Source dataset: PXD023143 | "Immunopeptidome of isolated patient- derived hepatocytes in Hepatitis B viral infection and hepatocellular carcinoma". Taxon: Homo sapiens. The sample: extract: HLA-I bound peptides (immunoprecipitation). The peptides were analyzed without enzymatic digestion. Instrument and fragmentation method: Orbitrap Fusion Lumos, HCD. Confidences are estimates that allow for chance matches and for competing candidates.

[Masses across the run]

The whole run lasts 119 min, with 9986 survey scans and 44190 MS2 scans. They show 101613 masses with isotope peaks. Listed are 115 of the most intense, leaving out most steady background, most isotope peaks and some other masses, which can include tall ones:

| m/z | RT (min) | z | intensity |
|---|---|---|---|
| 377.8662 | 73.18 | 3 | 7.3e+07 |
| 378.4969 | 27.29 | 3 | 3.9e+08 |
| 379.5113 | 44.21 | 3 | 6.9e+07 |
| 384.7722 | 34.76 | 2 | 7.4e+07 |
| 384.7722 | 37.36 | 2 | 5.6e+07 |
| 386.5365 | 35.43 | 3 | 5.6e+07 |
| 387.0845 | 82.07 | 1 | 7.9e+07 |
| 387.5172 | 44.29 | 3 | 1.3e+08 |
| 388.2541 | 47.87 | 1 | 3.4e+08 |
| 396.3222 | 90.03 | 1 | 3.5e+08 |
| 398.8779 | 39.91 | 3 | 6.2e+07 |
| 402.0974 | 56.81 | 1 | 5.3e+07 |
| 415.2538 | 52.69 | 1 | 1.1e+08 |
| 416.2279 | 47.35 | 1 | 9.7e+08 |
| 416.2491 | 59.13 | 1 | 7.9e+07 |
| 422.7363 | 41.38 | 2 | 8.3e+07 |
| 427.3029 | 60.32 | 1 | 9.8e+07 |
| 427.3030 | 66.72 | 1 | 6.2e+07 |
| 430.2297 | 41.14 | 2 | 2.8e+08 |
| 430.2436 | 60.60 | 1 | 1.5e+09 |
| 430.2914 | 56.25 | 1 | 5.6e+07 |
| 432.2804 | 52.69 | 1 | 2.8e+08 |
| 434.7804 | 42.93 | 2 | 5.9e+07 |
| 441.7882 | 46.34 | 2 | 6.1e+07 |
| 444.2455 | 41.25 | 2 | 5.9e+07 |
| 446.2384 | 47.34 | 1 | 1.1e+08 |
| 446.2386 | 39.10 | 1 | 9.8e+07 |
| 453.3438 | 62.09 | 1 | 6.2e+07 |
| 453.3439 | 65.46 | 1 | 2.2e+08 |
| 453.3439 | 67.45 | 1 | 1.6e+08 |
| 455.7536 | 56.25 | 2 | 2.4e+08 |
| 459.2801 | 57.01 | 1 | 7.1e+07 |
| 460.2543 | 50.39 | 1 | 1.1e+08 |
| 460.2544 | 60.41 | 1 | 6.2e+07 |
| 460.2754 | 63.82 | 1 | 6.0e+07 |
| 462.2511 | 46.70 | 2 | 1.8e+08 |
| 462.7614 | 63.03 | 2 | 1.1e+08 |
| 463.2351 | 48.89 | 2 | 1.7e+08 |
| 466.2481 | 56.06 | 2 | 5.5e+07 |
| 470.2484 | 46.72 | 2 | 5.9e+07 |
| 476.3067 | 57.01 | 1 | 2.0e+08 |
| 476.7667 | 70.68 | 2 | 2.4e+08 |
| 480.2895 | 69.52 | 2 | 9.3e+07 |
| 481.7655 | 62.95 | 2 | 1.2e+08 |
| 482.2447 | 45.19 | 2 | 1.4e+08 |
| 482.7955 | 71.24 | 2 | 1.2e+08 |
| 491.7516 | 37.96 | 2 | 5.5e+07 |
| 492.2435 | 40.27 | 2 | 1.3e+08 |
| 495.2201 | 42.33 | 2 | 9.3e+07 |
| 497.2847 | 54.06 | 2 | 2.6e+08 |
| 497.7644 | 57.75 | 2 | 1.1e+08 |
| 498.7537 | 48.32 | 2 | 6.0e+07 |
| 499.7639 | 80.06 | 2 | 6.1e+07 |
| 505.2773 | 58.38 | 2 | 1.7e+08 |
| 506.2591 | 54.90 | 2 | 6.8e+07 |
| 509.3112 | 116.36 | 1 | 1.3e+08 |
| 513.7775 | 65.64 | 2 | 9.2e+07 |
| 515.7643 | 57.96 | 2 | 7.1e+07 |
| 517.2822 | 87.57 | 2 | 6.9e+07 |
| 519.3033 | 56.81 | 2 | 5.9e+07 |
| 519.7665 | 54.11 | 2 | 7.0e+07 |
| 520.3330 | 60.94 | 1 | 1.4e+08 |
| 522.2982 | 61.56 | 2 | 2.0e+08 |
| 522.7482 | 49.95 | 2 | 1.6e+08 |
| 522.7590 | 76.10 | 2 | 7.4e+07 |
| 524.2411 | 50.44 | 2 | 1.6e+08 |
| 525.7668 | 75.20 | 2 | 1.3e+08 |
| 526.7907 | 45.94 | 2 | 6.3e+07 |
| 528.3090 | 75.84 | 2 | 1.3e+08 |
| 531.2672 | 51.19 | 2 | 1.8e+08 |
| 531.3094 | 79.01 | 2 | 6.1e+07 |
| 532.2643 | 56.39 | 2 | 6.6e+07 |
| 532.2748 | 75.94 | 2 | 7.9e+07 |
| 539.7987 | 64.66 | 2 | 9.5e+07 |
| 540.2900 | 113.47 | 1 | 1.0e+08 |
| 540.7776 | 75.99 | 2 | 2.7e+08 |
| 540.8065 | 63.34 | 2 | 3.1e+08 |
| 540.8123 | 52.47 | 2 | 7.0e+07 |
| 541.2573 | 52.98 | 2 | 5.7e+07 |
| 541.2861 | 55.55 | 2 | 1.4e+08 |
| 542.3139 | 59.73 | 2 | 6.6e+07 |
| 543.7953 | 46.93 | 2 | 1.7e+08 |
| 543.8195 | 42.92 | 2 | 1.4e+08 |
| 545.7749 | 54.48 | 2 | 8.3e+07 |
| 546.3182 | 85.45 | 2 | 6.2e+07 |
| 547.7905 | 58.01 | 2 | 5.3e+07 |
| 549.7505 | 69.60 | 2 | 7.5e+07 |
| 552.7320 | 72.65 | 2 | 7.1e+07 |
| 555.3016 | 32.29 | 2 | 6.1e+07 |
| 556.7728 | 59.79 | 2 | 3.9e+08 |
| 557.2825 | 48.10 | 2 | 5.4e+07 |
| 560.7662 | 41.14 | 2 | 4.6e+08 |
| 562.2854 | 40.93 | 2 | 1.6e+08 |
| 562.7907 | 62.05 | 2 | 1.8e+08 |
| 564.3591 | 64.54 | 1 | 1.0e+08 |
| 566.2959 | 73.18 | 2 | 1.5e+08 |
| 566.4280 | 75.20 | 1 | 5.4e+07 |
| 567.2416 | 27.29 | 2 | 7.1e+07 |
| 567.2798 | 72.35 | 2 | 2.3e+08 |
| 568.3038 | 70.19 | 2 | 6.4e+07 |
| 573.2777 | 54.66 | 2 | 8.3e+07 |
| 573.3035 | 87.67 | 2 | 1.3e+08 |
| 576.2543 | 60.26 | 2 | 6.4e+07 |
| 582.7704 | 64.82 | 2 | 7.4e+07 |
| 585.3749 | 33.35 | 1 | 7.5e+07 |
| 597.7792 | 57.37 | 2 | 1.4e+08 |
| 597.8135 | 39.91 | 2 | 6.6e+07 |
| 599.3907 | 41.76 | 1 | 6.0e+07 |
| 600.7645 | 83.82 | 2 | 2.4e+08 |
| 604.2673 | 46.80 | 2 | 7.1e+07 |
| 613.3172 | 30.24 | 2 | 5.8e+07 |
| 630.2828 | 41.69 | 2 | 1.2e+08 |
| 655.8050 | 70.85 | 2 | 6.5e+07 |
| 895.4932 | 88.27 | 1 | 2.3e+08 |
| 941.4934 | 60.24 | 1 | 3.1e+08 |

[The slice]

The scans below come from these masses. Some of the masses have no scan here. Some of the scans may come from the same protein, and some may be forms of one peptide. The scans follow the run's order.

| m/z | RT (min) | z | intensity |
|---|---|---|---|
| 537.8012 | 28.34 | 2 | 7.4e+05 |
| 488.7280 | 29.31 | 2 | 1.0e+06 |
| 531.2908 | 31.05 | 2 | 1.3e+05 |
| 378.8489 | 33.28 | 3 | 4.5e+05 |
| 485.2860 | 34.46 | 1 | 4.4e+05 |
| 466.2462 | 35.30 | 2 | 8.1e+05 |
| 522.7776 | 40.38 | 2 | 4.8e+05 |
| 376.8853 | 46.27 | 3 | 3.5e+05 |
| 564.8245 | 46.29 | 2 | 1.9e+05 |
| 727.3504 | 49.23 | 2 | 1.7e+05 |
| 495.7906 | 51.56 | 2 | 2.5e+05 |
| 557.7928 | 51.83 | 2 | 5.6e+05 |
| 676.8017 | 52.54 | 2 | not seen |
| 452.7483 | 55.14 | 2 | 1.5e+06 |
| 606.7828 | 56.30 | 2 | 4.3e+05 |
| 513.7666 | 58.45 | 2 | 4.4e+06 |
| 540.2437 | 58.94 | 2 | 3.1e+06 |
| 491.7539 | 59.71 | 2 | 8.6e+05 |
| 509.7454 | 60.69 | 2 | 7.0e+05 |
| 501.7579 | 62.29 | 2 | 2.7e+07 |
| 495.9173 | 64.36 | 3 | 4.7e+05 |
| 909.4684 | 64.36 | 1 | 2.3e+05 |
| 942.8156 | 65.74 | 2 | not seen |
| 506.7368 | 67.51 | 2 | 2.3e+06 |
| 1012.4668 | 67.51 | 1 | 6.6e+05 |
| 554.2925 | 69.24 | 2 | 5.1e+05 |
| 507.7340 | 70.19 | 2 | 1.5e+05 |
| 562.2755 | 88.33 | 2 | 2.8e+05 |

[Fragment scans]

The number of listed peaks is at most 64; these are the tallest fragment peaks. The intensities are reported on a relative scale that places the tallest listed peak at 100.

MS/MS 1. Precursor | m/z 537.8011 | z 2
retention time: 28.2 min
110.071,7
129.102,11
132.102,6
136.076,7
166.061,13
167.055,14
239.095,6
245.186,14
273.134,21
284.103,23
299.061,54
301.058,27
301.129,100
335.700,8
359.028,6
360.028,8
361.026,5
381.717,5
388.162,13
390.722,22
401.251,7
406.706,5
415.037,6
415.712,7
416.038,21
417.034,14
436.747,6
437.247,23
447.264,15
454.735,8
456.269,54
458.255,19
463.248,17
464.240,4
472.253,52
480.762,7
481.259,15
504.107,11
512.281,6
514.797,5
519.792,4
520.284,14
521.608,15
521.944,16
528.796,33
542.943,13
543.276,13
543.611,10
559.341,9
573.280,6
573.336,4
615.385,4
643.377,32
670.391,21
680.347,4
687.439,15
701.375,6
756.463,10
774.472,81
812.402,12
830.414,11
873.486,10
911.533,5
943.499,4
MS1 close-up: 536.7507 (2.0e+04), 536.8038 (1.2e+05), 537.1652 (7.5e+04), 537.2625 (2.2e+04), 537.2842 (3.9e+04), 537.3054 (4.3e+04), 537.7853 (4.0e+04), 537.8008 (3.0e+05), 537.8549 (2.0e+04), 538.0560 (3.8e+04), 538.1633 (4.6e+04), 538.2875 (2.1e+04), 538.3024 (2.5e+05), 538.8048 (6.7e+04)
Peaks accounted for:
110.071 imm. H
132.102 y1
136.076 imm. Y
245.186 y2
273.134 a2
301.129 b2
388.162 b3
401.251 internal SKGK
406.706 b7-H2O^2
415.712 b7^2
447.264 y8-H2O^2
456.269 y8^2
463.248 b8-H2O^2
472.253 b8^2
528.796 prec-H2O^2
559.341 y5
573.280 b5
687.439 y6
701.375 b6
756.463 y7-H2O
774.472 y7
812.402 b7-H2O
830.414 b7
911.533 y8
943.499 b8
Peptide call: YHSKGKELL
P(correct): 99%

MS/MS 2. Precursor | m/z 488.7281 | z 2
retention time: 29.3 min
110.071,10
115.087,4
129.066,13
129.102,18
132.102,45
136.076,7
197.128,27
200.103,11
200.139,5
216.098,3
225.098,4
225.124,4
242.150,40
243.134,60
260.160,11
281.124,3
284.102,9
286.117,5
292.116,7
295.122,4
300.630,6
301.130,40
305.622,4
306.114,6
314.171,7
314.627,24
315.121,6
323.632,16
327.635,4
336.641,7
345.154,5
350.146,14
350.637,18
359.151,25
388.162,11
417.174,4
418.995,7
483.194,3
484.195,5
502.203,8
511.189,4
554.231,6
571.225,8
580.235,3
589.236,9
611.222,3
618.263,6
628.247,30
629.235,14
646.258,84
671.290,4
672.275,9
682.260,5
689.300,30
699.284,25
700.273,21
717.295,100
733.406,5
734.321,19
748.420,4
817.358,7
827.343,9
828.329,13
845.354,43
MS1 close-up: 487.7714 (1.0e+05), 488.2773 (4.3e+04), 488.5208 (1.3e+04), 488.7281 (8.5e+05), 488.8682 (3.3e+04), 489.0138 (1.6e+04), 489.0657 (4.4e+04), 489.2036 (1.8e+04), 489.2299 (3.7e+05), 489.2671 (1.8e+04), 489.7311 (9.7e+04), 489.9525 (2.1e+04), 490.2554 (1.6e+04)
Peaks accounted for:
110.071 imm. H
129.066 internal GA
132.102 y1
136.076 imm. Y
200.103 internal AQ
216.098 internal SGA
225.098 internal HS
242.150 y2-H2O
243.134 y2-NH3
260.160 y2
286.117 b5-H2O^2
295.122 b5^2
301.130 b2
314.171 y3-NH3
314.627 b6-H2O^2
315.121 b6-NH3^2
323.632 b6^2
350.146 b7-H2O^2
350.637 b7-NH3^2
359.151 b7^2
388.162 b3
484.195 b4-H2O
502.203 b4
571.225 b5-H2O
589.236 b5
618.263 a6
628.247 b6-H2O
629.235 b6-NH3
646.258 b6
689.300 a7
699.284 b7-H2O
700.273 b7-NH3
717.295 b7
817.358 a8
827.343 b8-H2O
828.329 b8-NH3
845.354 b8
Peptide call: YHSNSGAQL
P(correct): 99%

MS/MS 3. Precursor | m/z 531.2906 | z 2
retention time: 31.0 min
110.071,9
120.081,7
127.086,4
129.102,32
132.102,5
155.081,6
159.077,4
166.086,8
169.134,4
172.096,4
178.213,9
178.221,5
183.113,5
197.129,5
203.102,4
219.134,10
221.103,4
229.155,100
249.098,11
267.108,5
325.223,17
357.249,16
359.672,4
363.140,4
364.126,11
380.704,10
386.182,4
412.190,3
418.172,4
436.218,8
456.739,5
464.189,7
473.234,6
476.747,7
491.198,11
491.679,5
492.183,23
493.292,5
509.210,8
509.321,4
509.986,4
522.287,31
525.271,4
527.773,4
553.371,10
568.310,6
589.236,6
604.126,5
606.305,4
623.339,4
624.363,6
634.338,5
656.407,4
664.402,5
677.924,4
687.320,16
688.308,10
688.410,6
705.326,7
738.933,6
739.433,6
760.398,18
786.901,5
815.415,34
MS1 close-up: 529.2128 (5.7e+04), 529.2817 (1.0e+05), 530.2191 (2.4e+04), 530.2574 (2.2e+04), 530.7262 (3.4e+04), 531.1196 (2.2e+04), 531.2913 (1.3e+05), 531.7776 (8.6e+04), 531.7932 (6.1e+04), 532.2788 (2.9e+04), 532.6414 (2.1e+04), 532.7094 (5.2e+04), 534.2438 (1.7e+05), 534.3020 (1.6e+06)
Peaks accounted for:
110.071 imm. H
132.102 y1
169.134 internal PV-CO
197.129 internal PV
229.155 y2
249.098 b2-NH3
325.223 internal PVK
357.249 y3
363.140 b3-H2O
364.126 b3-NH3
456.739 b8-H2O^2
491.198 b4-H2O
492.183 b4-NH3
509.210 b4
522.287 prec-H2O^2
553.371 y5
589.236 b5-NH3
664.402 y6-NH3
687.320 b6-H2O
688.308 b6-NH3
705.326 b6
815.415 b7-H2O
Peptide call: QHDQPVKPL
P(correct): 98%

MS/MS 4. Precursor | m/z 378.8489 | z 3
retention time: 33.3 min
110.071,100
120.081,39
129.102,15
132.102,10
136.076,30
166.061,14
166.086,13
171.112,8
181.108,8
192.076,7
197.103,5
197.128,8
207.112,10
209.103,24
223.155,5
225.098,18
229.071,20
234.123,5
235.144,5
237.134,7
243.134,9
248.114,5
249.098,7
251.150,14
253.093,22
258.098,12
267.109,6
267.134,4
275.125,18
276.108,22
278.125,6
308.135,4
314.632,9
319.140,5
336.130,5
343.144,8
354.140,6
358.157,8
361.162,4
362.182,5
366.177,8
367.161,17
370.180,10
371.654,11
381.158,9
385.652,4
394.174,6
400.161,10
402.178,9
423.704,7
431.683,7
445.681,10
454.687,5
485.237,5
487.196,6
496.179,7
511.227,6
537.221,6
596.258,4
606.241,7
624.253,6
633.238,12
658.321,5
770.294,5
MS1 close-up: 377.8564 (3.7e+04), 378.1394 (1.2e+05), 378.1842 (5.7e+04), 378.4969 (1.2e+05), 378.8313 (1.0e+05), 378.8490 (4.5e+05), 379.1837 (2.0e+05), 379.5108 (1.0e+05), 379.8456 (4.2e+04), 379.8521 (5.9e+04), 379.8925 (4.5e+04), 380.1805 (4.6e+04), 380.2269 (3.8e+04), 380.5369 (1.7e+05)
Peaks accounted for:
110.071 imm. H
120.081 imm. F
132.102 y1
223.155 a2
243.134 y2-H2O
251.150 b2
336.130 internal SHE-H2O
354.140 internal SHE
366.177 b3
400.161 internal HDF
485.237 y4
487.196 internal DFHS
511.227 y8^2
537.221 internal HDFH
Peptide call: LHDFHSHEI
P(correct): 98%

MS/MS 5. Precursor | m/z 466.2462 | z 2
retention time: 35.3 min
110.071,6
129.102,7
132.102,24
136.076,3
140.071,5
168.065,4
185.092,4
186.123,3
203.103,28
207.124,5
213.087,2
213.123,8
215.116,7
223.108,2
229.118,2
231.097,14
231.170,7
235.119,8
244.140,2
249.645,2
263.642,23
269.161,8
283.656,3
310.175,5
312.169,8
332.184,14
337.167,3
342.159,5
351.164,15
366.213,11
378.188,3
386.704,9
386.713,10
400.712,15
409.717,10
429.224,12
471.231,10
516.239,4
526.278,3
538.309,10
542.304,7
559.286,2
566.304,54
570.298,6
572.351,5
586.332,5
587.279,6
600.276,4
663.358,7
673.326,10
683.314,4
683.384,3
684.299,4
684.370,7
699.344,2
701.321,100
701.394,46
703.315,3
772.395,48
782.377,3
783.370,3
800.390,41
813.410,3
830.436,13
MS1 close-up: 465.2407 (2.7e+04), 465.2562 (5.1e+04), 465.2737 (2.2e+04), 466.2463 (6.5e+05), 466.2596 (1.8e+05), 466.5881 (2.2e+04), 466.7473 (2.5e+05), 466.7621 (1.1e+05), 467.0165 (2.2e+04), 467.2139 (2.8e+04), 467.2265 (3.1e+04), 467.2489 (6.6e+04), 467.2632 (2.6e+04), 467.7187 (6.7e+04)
Peaks accounted for:
132.102 y1
203.103 a2
213.087 b2-H2O
231.097 b2
231.170 y2
342.159 b6-H2O^2
351.164 b6^2
471.231 internal ERAN
516.239 b4
559.286 a5
572.351 y5
587.279 b5
673.326 a6
683.314 b6-H2O
683.384 y6-H2O
684.299 b6-NH3
684.370 y6-NH3
701.321 b6
701.394 y6
772.395 a7
782.377 b7-H2O
783.370 b7-NH3
800.390 b7
813.410 y7-NH3
830.436 y7
Peptide call: TEERANVI
P(correct): 98%

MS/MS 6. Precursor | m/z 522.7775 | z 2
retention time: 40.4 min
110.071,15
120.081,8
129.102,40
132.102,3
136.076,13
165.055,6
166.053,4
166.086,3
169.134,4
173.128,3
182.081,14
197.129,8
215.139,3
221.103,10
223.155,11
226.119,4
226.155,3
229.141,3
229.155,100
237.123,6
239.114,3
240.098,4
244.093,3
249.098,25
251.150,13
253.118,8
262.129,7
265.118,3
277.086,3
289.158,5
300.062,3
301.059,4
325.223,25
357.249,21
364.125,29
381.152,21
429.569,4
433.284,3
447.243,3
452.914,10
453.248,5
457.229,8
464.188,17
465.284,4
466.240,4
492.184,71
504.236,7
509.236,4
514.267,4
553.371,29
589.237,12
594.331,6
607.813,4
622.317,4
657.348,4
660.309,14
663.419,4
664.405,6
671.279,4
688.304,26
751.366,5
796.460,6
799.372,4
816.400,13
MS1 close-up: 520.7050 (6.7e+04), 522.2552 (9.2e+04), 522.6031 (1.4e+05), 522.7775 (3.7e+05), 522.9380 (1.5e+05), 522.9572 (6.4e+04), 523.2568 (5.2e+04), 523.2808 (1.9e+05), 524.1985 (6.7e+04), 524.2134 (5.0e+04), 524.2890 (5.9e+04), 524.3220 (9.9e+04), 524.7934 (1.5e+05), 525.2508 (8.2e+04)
Against scan 3, this peptide measures about 17.03 Da lighter. Shared peaks include that scan's y1, y2, y3 and y5. Shifted by that mass: that scan's b4 to 492.184, b6 to 688.304.
Peaks accounted for:
110.071 imm. H
132.102 y1
169.134 internal PV-CO
197.129 internal PV
221.103 a2
226.119 internal QP
226.155 internal KP
229.155 y2
244.093 internal DQ
249.098 b2
325.223 internal PVK
357.249 y3
364.125 b3
381.152 internal HDQ
457.229 b8^2
464.188 a4
492.184 b4
514.267 prec-NH3^2
553.371 y5
589.237 b5
660.309 a6
664.405 y6-NH3
671.279 b6-NH3
688.304 b6
796.460 y7
799.372 b7-NH3
816.400 b7
Peptide call: [-17.0265]-QHDQPVKPL
P(correct): 99%

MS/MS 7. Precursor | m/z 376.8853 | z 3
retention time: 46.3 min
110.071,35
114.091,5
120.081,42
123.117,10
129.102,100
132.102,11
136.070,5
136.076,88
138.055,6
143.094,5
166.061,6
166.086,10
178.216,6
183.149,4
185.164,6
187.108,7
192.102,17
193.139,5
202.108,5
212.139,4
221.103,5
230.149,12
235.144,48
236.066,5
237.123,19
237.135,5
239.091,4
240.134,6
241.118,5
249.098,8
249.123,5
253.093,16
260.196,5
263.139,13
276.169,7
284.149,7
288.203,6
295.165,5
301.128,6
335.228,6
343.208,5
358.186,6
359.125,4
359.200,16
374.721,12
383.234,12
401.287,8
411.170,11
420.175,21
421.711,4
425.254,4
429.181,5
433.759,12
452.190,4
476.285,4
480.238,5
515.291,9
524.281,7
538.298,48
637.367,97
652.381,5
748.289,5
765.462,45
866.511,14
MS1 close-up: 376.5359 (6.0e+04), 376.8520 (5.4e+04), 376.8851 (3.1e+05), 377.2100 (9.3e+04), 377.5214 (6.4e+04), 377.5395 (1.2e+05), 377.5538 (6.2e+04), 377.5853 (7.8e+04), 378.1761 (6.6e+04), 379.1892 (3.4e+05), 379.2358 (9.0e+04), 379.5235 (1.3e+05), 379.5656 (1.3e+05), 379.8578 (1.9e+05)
Peaks accounted for:
114.091 y1-H2O
132.102 y1
136.076 imm. Y
187.108 internal VS
212.139 internal TK-H2O
230.149 internal TK
235.144 a2
263.139 b2
295.165 y2
343.208 internal VSR
374.721 y6-NH3^2
383.234 y6^2
433.759 y7^2
515.291 y8^2
538.298 y4
637.367 y5
765.462 y6
866.511 y7
Peptide call: VYTKVSRYL
P(correct): 99%

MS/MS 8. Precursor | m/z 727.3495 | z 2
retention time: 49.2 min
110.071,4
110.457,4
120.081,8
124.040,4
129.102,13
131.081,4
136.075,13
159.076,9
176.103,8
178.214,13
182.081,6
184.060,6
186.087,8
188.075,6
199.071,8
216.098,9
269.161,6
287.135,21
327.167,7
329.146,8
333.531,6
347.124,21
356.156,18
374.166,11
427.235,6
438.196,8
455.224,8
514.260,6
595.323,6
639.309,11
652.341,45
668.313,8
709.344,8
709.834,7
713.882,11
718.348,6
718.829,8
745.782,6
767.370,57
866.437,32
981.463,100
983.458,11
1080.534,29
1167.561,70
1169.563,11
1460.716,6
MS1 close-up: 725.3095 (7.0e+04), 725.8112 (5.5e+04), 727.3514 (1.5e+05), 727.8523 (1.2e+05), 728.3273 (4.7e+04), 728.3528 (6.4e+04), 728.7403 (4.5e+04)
Peaks accounted for:
131.081 a2
136.075 imm. Y
159.076 b2
182.081 y1
186.087 internal GQ
216.098 internal QS
287.135 b3
329.146 internal VDGG
356.156 b4-H2O
374.166 b4
455.224 b5-H2O
595.323 y5
639.309 y12-H2O^2
652.341 y6
668.313 y13-NH3^2
718.348 prec-H2O^2
718.829 prec-NH3^2
767.370 y7
866.437 y8
981.463 y9
1080.534 y10
1167.561 y11
Peptide call: TGQSVDVDGGRSLY
P(correct): 99%

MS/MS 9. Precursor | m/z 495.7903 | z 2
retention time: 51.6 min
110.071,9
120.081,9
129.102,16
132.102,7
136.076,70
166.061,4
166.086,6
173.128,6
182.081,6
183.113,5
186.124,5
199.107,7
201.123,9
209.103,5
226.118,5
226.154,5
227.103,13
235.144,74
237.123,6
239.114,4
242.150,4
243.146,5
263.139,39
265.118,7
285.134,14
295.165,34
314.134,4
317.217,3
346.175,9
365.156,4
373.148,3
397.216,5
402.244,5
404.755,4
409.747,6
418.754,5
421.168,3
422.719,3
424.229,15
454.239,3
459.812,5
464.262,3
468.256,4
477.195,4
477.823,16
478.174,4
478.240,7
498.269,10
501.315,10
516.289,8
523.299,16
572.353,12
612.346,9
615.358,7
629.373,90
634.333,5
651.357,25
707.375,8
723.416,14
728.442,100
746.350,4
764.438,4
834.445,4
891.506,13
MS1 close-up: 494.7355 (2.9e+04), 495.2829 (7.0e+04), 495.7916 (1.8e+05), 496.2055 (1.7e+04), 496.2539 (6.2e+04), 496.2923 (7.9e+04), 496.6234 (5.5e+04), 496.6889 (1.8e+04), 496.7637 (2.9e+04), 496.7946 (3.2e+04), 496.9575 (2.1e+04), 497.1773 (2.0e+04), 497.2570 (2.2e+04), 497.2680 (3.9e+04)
Peaks accounted for:
132.102 y1
136.076 imm. Y
235.144 a2
263.139 b2
402.244 y3
501.315 y4
572.353 y5
612.346 y6-NH3
629.373 y6
728.442 y7
891.506 y8
Peptide call: VYVGAVNRI
P(correct): 98%

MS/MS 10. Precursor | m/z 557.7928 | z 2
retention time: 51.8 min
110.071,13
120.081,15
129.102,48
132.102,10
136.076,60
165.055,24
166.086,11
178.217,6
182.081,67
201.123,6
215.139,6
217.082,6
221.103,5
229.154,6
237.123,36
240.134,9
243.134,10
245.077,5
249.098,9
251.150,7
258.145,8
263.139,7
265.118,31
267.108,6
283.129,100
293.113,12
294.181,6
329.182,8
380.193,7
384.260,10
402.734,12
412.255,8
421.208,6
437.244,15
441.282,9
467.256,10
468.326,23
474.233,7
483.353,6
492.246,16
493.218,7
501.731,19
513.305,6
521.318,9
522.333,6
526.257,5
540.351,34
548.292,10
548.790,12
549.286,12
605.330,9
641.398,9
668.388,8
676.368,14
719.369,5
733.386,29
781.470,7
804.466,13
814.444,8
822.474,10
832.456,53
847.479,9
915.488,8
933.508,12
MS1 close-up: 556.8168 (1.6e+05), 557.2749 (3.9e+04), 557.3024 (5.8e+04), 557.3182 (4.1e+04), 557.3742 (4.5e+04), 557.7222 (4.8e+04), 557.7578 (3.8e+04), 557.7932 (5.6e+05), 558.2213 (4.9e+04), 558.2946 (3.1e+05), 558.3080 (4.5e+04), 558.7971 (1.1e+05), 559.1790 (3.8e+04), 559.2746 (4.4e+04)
Peaks accounted for:
136.076 imm. Y
182.081 y1
201.123 internal VT
240.134 internal EK-H2O
258.145 internal EK
265.118 a2
283.129 y2
293.113 b2
329.182 internal EKA
384.260 internal KALA
402.734 y8-H2O^2
421.208 b3
467.256 b9^2
474.233 b4-H2O
492.246 b4
548.790 prec-H2O^2
605.330 b5
676.368 b6
733.386 b7
804.466 y8-H2O
814.444 b8-H2O
822.474 y8
832.456 b8
915.488 b9-H2O
933.508 b9
Peptide call: YEKALAGVTY
P(correct): 99%

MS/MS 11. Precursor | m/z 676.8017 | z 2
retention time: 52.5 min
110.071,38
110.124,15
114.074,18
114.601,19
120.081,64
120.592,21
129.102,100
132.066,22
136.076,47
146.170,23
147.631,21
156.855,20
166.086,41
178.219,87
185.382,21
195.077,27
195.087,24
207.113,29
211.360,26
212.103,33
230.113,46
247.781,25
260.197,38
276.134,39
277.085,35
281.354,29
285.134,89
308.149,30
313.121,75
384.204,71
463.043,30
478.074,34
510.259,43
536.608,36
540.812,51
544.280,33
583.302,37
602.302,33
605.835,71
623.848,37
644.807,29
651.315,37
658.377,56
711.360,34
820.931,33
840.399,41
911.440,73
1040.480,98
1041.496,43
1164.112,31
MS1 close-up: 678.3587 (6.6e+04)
Peaks accounted for:
110.071 imm. H
120.081 imm. F
166.086 y1
285.134 b2
313.121 y2
384.204 b3
583.302 b5
711.360 b6
840.399 b7
911.440 b8
1040.480 b9
Peptide call: FHVAQQEAEM[+15.9949]F
P(correct): 99%

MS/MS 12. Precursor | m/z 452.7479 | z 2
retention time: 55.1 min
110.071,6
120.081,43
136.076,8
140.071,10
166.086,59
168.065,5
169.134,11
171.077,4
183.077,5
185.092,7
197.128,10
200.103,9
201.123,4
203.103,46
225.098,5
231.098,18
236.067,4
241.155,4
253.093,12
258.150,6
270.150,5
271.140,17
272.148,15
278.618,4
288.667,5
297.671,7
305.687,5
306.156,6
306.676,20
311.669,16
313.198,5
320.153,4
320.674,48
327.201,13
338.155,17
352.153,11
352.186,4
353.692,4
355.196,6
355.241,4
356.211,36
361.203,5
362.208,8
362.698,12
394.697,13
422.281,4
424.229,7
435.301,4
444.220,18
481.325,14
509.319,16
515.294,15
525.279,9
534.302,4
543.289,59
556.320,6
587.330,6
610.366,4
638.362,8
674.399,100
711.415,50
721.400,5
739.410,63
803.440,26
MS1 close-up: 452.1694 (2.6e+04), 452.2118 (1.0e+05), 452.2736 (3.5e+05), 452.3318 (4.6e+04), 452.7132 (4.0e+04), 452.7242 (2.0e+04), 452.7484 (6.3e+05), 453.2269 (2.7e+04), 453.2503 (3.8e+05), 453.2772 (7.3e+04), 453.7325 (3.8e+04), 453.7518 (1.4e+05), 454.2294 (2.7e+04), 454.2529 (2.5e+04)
Peaks accounted for:
120.081 imm. F
166.086 y1
169.134 internal VP-CO
197.128 internal VP
203.103 a2
231.098 b2
272.148 b5^2
311.669 b6-H2O^2
313.198 internal GRV
320.674 b6^2
361.203 b7-H2O^2
362.208 y3
444.220 b4
515.294 a5
525.279 b5-H2O
543.289 b5
674.399 y6
711.415 a7
721.400 b7-H2O
739.410 b7
803.440 y7
Peptide call: TEGRVPVF
P(correct): 99%

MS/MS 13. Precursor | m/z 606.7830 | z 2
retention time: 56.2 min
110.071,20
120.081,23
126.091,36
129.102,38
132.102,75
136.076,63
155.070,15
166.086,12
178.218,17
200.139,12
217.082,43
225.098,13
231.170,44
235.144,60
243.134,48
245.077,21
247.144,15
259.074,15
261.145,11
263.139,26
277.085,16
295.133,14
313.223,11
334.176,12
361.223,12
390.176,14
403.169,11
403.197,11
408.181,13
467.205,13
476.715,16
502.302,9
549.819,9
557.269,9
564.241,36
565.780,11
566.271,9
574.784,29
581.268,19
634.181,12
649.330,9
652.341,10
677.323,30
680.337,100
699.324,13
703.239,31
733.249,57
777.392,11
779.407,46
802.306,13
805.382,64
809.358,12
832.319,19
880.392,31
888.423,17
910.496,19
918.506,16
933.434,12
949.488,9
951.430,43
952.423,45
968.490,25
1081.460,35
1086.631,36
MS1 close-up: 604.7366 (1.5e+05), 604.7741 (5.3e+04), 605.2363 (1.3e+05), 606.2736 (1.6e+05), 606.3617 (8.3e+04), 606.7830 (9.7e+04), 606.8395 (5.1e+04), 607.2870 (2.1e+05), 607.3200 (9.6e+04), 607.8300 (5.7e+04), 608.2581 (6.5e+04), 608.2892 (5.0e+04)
Peaks accounted for:
132.102 y1
136.076 imm. Y
217.082 a2
243.134 y2-H2O
245.077 b2
261.145 y2
390.176 y3-H2O
403.197 b6^2
408.181 y3
476.715 b7^2
564.241 b4
574.784 prec-CH4SO^2
649.330 y5
677.323 b5
777.392 a6
805.382 b6
888.423 b7-CH4SO
952.423 b7
968.490 y7
1081.460 b8
Peptide call: DEYRIQM[+15.9949]EL
P(correct): 99%
Likely also present: VYAAGSQFHSF (2+, m/z 607.29): y1 166.086, b2 263.139, b3 334.176, y7 809.358, y8 880.392, y9 951.430

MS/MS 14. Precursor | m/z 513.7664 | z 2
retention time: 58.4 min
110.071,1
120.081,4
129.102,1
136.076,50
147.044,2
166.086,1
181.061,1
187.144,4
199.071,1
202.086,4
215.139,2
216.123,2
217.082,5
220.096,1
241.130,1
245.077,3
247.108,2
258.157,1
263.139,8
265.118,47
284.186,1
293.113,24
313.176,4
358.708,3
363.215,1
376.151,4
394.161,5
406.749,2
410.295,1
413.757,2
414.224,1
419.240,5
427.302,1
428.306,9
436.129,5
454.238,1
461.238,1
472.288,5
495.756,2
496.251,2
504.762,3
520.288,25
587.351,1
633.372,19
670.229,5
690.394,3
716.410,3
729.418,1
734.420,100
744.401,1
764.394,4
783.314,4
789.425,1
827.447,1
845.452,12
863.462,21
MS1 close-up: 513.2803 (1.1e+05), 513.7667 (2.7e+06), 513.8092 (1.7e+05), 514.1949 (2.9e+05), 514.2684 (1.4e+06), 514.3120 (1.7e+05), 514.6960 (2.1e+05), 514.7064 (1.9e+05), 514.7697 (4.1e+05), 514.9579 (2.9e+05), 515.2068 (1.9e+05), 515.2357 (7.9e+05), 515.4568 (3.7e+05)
Peaks accounted for:
120.081 imm. F
136.076 imm. Y
166.086 y1
187.144 internal TL-CO
215.139 internal TL
258.157 internal TR
263.139 y2
265.118 a2
293.113 b2
358.708 y6-H2O^2
376.151 b3-H2O
394.161 b3
419.240 y3
472.288 internal TLTR
504.762 prec-H2O^2
520.288 y4
633.372 y5
716.410 y6-H2O
734.420 y6
764.394 b6
845.452 y7-H2O
863.462 y7
Peptide call: YETLTRPF
P(correct): 99%

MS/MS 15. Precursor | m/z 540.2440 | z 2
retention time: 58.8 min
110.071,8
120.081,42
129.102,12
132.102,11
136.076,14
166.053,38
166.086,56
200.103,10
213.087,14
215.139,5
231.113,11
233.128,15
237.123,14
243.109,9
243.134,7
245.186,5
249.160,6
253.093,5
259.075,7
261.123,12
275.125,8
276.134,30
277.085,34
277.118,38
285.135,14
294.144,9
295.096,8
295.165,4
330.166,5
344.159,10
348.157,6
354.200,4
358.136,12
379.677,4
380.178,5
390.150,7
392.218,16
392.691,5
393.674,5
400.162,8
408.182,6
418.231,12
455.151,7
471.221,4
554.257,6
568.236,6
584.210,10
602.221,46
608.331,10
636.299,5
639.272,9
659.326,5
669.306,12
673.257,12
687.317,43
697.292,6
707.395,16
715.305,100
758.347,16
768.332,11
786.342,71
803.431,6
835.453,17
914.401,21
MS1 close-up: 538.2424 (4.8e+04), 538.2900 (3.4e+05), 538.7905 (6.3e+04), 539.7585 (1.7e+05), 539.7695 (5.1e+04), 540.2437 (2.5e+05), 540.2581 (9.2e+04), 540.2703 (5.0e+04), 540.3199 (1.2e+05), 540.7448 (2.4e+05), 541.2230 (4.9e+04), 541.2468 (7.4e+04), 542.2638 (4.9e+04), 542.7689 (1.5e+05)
Peaks accounted for:
110.071 imm. H
120.081 imm. F
166.086 y1
200.103 internal AQ
253.093 internal HD
276.134 y2-H2O
277.118 y2-NH3
285.135 b2
294.144 y2
348.157 y3-NH3
393.674 b7^2
400.162 b3
455.151 internal HDSD
584.210 b5-H2O
602.221 b5
697.292 b6-H2O
715.305 b6
758.347 a7
768.332 b7-H2O
786.342 b7
914.401 b8
Peptide call: FHDSDLAQF
P(correct): 99%

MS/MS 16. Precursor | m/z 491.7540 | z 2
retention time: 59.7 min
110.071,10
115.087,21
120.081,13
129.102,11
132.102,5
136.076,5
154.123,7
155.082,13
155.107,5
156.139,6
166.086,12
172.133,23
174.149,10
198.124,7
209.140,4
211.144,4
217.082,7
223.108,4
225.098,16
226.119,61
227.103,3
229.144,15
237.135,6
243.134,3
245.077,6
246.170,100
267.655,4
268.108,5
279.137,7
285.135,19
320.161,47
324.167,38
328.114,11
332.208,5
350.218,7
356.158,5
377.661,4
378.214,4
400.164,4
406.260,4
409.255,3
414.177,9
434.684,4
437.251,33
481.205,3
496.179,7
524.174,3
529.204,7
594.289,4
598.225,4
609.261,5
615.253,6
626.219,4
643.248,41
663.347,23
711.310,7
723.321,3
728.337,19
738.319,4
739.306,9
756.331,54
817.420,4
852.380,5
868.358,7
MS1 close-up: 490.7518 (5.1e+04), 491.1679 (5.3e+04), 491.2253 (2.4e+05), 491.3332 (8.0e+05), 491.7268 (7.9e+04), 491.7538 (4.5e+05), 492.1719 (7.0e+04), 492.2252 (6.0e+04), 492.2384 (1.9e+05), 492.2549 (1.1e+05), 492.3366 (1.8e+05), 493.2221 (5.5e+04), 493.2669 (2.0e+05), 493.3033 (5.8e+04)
Peaks accounted for:
110.071 imm. H
120.081 imm. F
166.086 y1
223.108 y2
225.098 b2
267.655 b5^2
320.161 y3
324.167 b3
350.218 internal HVL
409.255 a4
437.251 b4
663.347 b6
817.420 b8
Peptide call: SHVLPEPGF
P(correct): 99%

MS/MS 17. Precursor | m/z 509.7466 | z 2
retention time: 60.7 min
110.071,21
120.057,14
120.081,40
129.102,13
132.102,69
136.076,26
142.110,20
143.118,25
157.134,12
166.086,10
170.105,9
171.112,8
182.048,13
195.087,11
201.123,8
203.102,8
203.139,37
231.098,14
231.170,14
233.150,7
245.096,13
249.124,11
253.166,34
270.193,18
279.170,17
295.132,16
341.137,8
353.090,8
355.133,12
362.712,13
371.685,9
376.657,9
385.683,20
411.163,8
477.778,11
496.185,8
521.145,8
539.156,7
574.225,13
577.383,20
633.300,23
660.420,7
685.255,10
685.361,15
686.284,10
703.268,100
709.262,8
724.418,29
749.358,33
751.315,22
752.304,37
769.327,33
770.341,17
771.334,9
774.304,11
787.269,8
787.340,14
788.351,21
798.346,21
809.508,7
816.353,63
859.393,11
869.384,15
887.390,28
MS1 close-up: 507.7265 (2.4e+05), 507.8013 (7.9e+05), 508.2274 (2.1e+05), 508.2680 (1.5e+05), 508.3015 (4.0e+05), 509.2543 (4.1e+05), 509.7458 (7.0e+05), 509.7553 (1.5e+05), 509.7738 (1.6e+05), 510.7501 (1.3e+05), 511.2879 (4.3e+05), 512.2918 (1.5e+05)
Peaks accounted for:
110.071 imm. H
132.102 y1
136.076 imm. Y
195.087 b2
203.139 y2
411.163 b4
574.225 b5
685.255 b6-H2O
703.268 b6
798.346 b7-H2O
816.353 b7
859.393 a8
869.384 b8-H2O
887.390 b8
Peptide call: GHSEYELAI
P(correct): 99%

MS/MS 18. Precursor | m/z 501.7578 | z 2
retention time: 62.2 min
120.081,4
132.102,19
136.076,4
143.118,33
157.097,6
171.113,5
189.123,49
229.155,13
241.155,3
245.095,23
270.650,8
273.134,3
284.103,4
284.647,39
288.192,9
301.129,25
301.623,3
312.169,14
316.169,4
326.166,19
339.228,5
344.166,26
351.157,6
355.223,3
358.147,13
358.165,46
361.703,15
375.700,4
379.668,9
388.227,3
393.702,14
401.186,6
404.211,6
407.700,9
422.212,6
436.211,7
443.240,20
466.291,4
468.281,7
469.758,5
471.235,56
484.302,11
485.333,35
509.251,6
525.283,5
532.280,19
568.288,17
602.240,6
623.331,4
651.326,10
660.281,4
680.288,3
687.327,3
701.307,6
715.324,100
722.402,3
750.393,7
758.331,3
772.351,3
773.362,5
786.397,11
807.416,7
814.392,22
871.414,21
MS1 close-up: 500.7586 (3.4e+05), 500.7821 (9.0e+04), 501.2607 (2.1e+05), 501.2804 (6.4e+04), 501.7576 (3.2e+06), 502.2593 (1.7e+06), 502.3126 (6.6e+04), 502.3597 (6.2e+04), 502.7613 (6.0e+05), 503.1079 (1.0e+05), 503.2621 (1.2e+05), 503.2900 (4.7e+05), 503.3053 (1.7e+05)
Peaks accounted for:
132.102 y1
136.076 imm. Y
157.097 internal VG
171.113 y2-H2O
189.123 y2
245.095 internal PM[+15.9949]
273.134 a2
284.647 b5^2
288.192 y3
301.129 b2
344.166 internal PM[+15.9949]V
358.147 b3
358.165 b6^2
401.186 internal PM[+15.9949]VG
407.700 b7^2
436.211 b8^2
443.240 a4
468.281 y5-CH4SO
469.758 prec-CH4SO^2
471.235 b4
532.280 y5
568.288 b5
651.326 b6-CH4SO
687.327 a6
715.324 b6
750.393 b7-CH4SO
786.397 a7
807.416 b8-CH4SO
814.392 b7
871.414 b8
Peptide call: YHGIPM[+15.9949]VGI
P(correct): 99%

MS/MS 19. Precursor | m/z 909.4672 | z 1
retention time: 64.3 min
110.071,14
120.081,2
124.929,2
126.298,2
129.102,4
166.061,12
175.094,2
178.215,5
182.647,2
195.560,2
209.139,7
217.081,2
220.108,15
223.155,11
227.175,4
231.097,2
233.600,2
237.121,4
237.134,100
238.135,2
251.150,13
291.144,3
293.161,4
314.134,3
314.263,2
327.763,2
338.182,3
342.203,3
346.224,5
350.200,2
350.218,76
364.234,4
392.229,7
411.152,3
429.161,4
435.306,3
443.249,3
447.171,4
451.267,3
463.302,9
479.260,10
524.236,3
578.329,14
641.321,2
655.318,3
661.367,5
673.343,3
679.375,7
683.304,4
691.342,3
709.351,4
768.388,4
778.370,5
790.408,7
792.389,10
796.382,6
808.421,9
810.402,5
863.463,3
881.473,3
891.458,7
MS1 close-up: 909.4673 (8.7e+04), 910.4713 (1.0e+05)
Peaks accounted for:
110.071 imm. H
209.139 a2
231.097 y2
237.134 b2
350.218 b3
443.249 internal ITLD
451.267 b4
661.367 b6-H2O
673.343 y6
679.375 b6
792.389 y7-H2O
810.402 y7
891.458 prec-H2O
Peptide call: VHITLDPD
P(correct): 90%
Likely also present: LHLVESDP (1+, m/z 909.47): b2 251.150, b3 364.234, y4 447.171, b4 463.302, y7 796.382

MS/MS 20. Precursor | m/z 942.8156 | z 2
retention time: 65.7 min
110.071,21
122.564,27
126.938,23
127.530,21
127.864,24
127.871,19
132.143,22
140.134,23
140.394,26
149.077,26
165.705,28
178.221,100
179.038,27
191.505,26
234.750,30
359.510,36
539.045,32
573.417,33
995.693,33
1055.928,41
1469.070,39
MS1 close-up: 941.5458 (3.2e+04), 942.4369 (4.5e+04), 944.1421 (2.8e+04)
Peaks accounted for: none made
Peptide call: no reliable match

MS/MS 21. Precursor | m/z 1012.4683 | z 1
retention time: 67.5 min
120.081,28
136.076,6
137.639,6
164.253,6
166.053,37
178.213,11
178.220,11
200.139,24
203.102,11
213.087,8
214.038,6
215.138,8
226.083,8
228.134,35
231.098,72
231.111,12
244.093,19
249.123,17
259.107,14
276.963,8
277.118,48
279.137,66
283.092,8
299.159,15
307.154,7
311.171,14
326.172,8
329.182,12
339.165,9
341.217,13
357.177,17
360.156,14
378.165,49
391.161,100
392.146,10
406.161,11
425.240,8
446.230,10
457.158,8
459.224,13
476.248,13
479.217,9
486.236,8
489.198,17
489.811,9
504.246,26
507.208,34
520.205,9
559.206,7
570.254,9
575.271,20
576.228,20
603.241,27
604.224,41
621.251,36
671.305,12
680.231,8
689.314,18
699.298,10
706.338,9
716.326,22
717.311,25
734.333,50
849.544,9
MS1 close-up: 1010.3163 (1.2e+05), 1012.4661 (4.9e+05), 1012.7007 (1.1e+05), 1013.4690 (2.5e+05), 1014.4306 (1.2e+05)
Peaks accounted for:
120.081 imm. F
166.053 y1
200.139 internal NI-CO
203.102 a2
215.138 y2-CH4SO
226.083 internal EN-H2O
228.134 internal NI
231.098 b2
244.093 internal EN
249.123 internal EF-CO
259.107 internal EF-H2O
277.118 internal EF
279.137 y2
339.165 internal ENI-H2O
341.217 internal NII
357.177 internal ENI
378.165 b3
391.161 internal FEN
406.161 internal EFE
479.217 a4
489.198 b4-H2O
504.246 internal FENI
507.208 b4
520.205 internal EFEN
603.241 b5-H2O
604.224 b5-NH3
621.251 b5
706.338 a6
716.326 b6-H2O
717.311 b6-NH3
734.333 b6
Peptide call: TEFENIIM[+15.9949]
P(correct): 99%

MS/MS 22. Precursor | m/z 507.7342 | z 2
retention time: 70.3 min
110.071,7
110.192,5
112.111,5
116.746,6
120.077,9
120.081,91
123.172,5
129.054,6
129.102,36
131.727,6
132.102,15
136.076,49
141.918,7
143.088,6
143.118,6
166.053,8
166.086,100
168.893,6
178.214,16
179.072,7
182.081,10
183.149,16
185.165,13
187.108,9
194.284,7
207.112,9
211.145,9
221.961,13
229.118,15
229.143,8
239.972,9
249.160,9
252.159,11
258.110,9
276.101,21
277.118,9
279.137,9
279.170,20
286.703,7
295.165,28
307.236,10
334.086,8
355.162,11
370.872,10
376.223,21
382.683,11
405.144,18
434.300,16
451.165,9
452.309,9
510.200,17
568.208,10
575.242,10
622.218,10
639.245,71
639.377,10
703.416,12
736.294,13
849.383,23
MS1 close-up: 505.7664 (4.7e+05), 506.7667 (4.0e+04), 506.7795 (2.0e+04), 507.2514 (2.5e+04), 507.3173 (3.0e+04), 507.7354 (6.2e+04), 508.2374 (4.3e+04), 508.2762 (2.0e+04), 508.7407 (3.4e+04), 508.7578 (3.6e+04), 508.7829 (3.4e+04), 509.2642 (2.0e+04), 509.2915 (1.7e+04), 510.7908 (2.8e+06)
Peaks accounted for:
120.081 imm. F
136.076 imm. Y
166.086 y1
183.149 internal PL-CO
207.112 a2
211.145 internal PL
258.110 internal QE
276.101 internal M[+15.9949]Q
279.170 y2
355.162 internal QEP
376.223 y3
405.144 internal M[+15.9949]QE
510.200 b4
568.208 internal YM[+15.9949]QE
575.242 b5-CH4SO
622.218 b5-NH3
639.245 b5
736.294 b6
849.383 b7
Peptide call: AYM[+15.9949]QEPLF
P(correct): 99%

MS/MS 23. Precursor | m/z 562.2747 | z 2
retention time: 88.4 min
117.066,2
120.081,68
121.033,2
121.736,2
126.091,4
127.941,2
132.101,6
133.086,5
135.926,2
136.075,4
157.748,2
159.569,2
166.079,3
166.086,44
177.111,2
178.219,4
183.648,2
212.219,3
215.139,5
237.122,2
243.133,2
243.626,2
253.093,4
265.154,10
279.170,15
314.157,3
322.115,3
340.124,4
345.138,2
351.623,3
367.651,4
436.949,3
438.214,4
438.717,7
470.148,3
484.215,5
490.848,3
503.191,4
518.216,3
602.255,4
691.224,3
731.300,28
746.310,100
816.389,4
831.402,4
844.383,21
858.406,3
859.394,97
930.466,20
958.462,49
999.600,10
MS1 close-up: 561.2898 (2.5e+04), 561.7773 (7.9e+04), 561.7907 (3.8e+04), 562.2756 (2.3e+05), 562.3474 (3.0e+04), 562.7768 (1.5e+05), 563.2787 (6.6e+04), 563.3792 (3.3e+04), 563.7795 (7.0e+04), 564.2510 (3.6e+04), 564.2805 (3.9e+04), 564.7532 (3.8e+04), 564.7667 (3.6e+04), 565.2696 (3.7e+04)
Peaks accounted for:
120.081 imm. F
166.086 y1
265.154 y2
484.215 b4
746.310 b6
831.402 a7
859.394 b7
930.466 a8
958.462 b8
Peptide call: [-17.0265]-QESRFDIVF
P(correct): 98%
Likely also present: DHSYVELFL (2+, m/z 561.78): y1 132.101, b2 253.093, y2 279.170, b3 340.124, b4 503.191, b5 602.255, b6 731.300, b7 844.383

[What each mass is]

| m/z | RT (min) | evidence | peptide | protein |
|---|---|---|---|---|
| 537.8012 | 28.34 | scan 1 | YHSKGKELL | BAIAP2 |
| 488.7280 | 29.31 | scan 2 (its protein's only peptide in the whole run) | YHSNSGAQL | CIZ1 (rests on one peptide) |
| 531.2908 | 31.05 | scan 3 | QHDQPVKPL | UGT2B10 (or a close relative) |
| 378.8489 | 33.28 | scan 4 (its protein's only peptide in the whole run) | LHDFHSHEI | RAPGEF1 (rests on one peptide) |
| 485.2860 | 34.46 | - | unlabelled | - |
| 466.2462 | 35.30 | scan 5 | TEERANVI | UGT2B10 (or a close relative) |
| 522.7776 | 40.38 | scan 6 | [-17.0265]-QHDQPVKPL | UGT2B10 (or a close relative) |
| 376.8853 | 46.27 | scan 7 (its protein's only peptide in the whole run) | VYTKVSRYL | PROC (rests on one peptide) |
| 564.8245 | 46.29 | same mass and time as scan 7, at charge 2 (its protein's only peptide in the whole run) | VYTKVSRYL | PROC (rests on one peptide) |
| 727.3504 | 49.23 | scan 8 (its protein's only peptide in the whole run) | TGQSVDVDGGRSLY | PECR (rests on one peptide) |
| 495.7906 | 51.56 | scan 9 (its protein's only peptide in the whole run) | VYVGAVNRI | PLXNA1 (rests on one peptide) |
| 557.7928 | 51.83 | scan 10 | YEKALAGVTY | BAIAP2 |
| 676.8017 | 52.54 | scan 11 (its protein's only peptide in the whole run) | FHVAQQEAEM[+15.9949]F | AHI1 (rests on one peptide) |
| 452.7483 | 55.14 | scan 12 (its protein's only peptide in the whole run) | TEGRVPVF | MED8 (rests on one peptide) |
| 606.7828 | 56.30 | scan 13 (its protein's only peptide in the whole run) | DEYRIQM[+15.9949]EL | ATG2B (rests on one peptide) |
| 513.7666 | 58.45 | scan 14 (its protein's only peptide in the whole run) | YETLTRPF | MRPS34 (rests on one peptide) |
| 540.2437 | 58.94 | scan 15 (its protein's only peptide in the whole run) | FHDSDLAQF | TPP1 (rests on one peptide) |
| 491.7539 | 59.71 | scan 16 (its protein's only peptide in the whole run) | SHVLPEPGF | PHRF1 (rests on one peptide) |
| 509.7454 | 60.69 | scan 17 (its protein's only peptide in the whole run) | GHSEYELAI | FN3KRP (rests on one peptide) |
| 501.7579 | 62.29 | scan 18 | YHGIPM[+15.9949]VGI | UGT2B10 (or a close relative) |
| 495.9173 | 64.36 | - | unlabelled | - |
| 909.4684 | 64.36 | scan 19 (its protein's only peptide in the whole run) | VHITLDPD | TRIM21 (rests on one peptide) |
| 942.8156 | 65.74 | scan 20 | unlabelled | - |
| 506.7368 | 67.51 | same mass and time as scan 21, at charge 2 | TEFENIIM[+15.9949] | UGT2B10 (or a close relative) |
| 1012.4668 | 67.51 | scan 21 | TEFENIIM[+15.9949] | UGT2B10 (or a close relative) |
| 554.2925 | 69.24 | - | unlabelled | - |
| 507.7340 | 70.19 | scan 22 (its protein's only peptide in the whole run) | AYM[+15.9949]QEPLF | ZNHIT3 (rests on one peptide) |
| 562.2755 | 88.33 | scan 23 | [-17.0265]-QESRFDIVF | UGT2B10 (or a close relative) |

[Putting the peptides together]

- Scans 1 and 10: 2 peptides of BAR/IMD domain-containing adapter protein 2 (BAIAP2, Q9UQB8). These scans cover residues 38-47 and 211-219 of its 552 residues.
- Scans 3, 5, 6, 18, 21 and 23: 5 peptides of UDP-glucuronosyltransferase 2B10 (UGT2B10, P36537). These scans cover residues 83-90, 140-148, 316-323, 384-392 and 448-456 of its 528 residues. Each could also come from a close relative.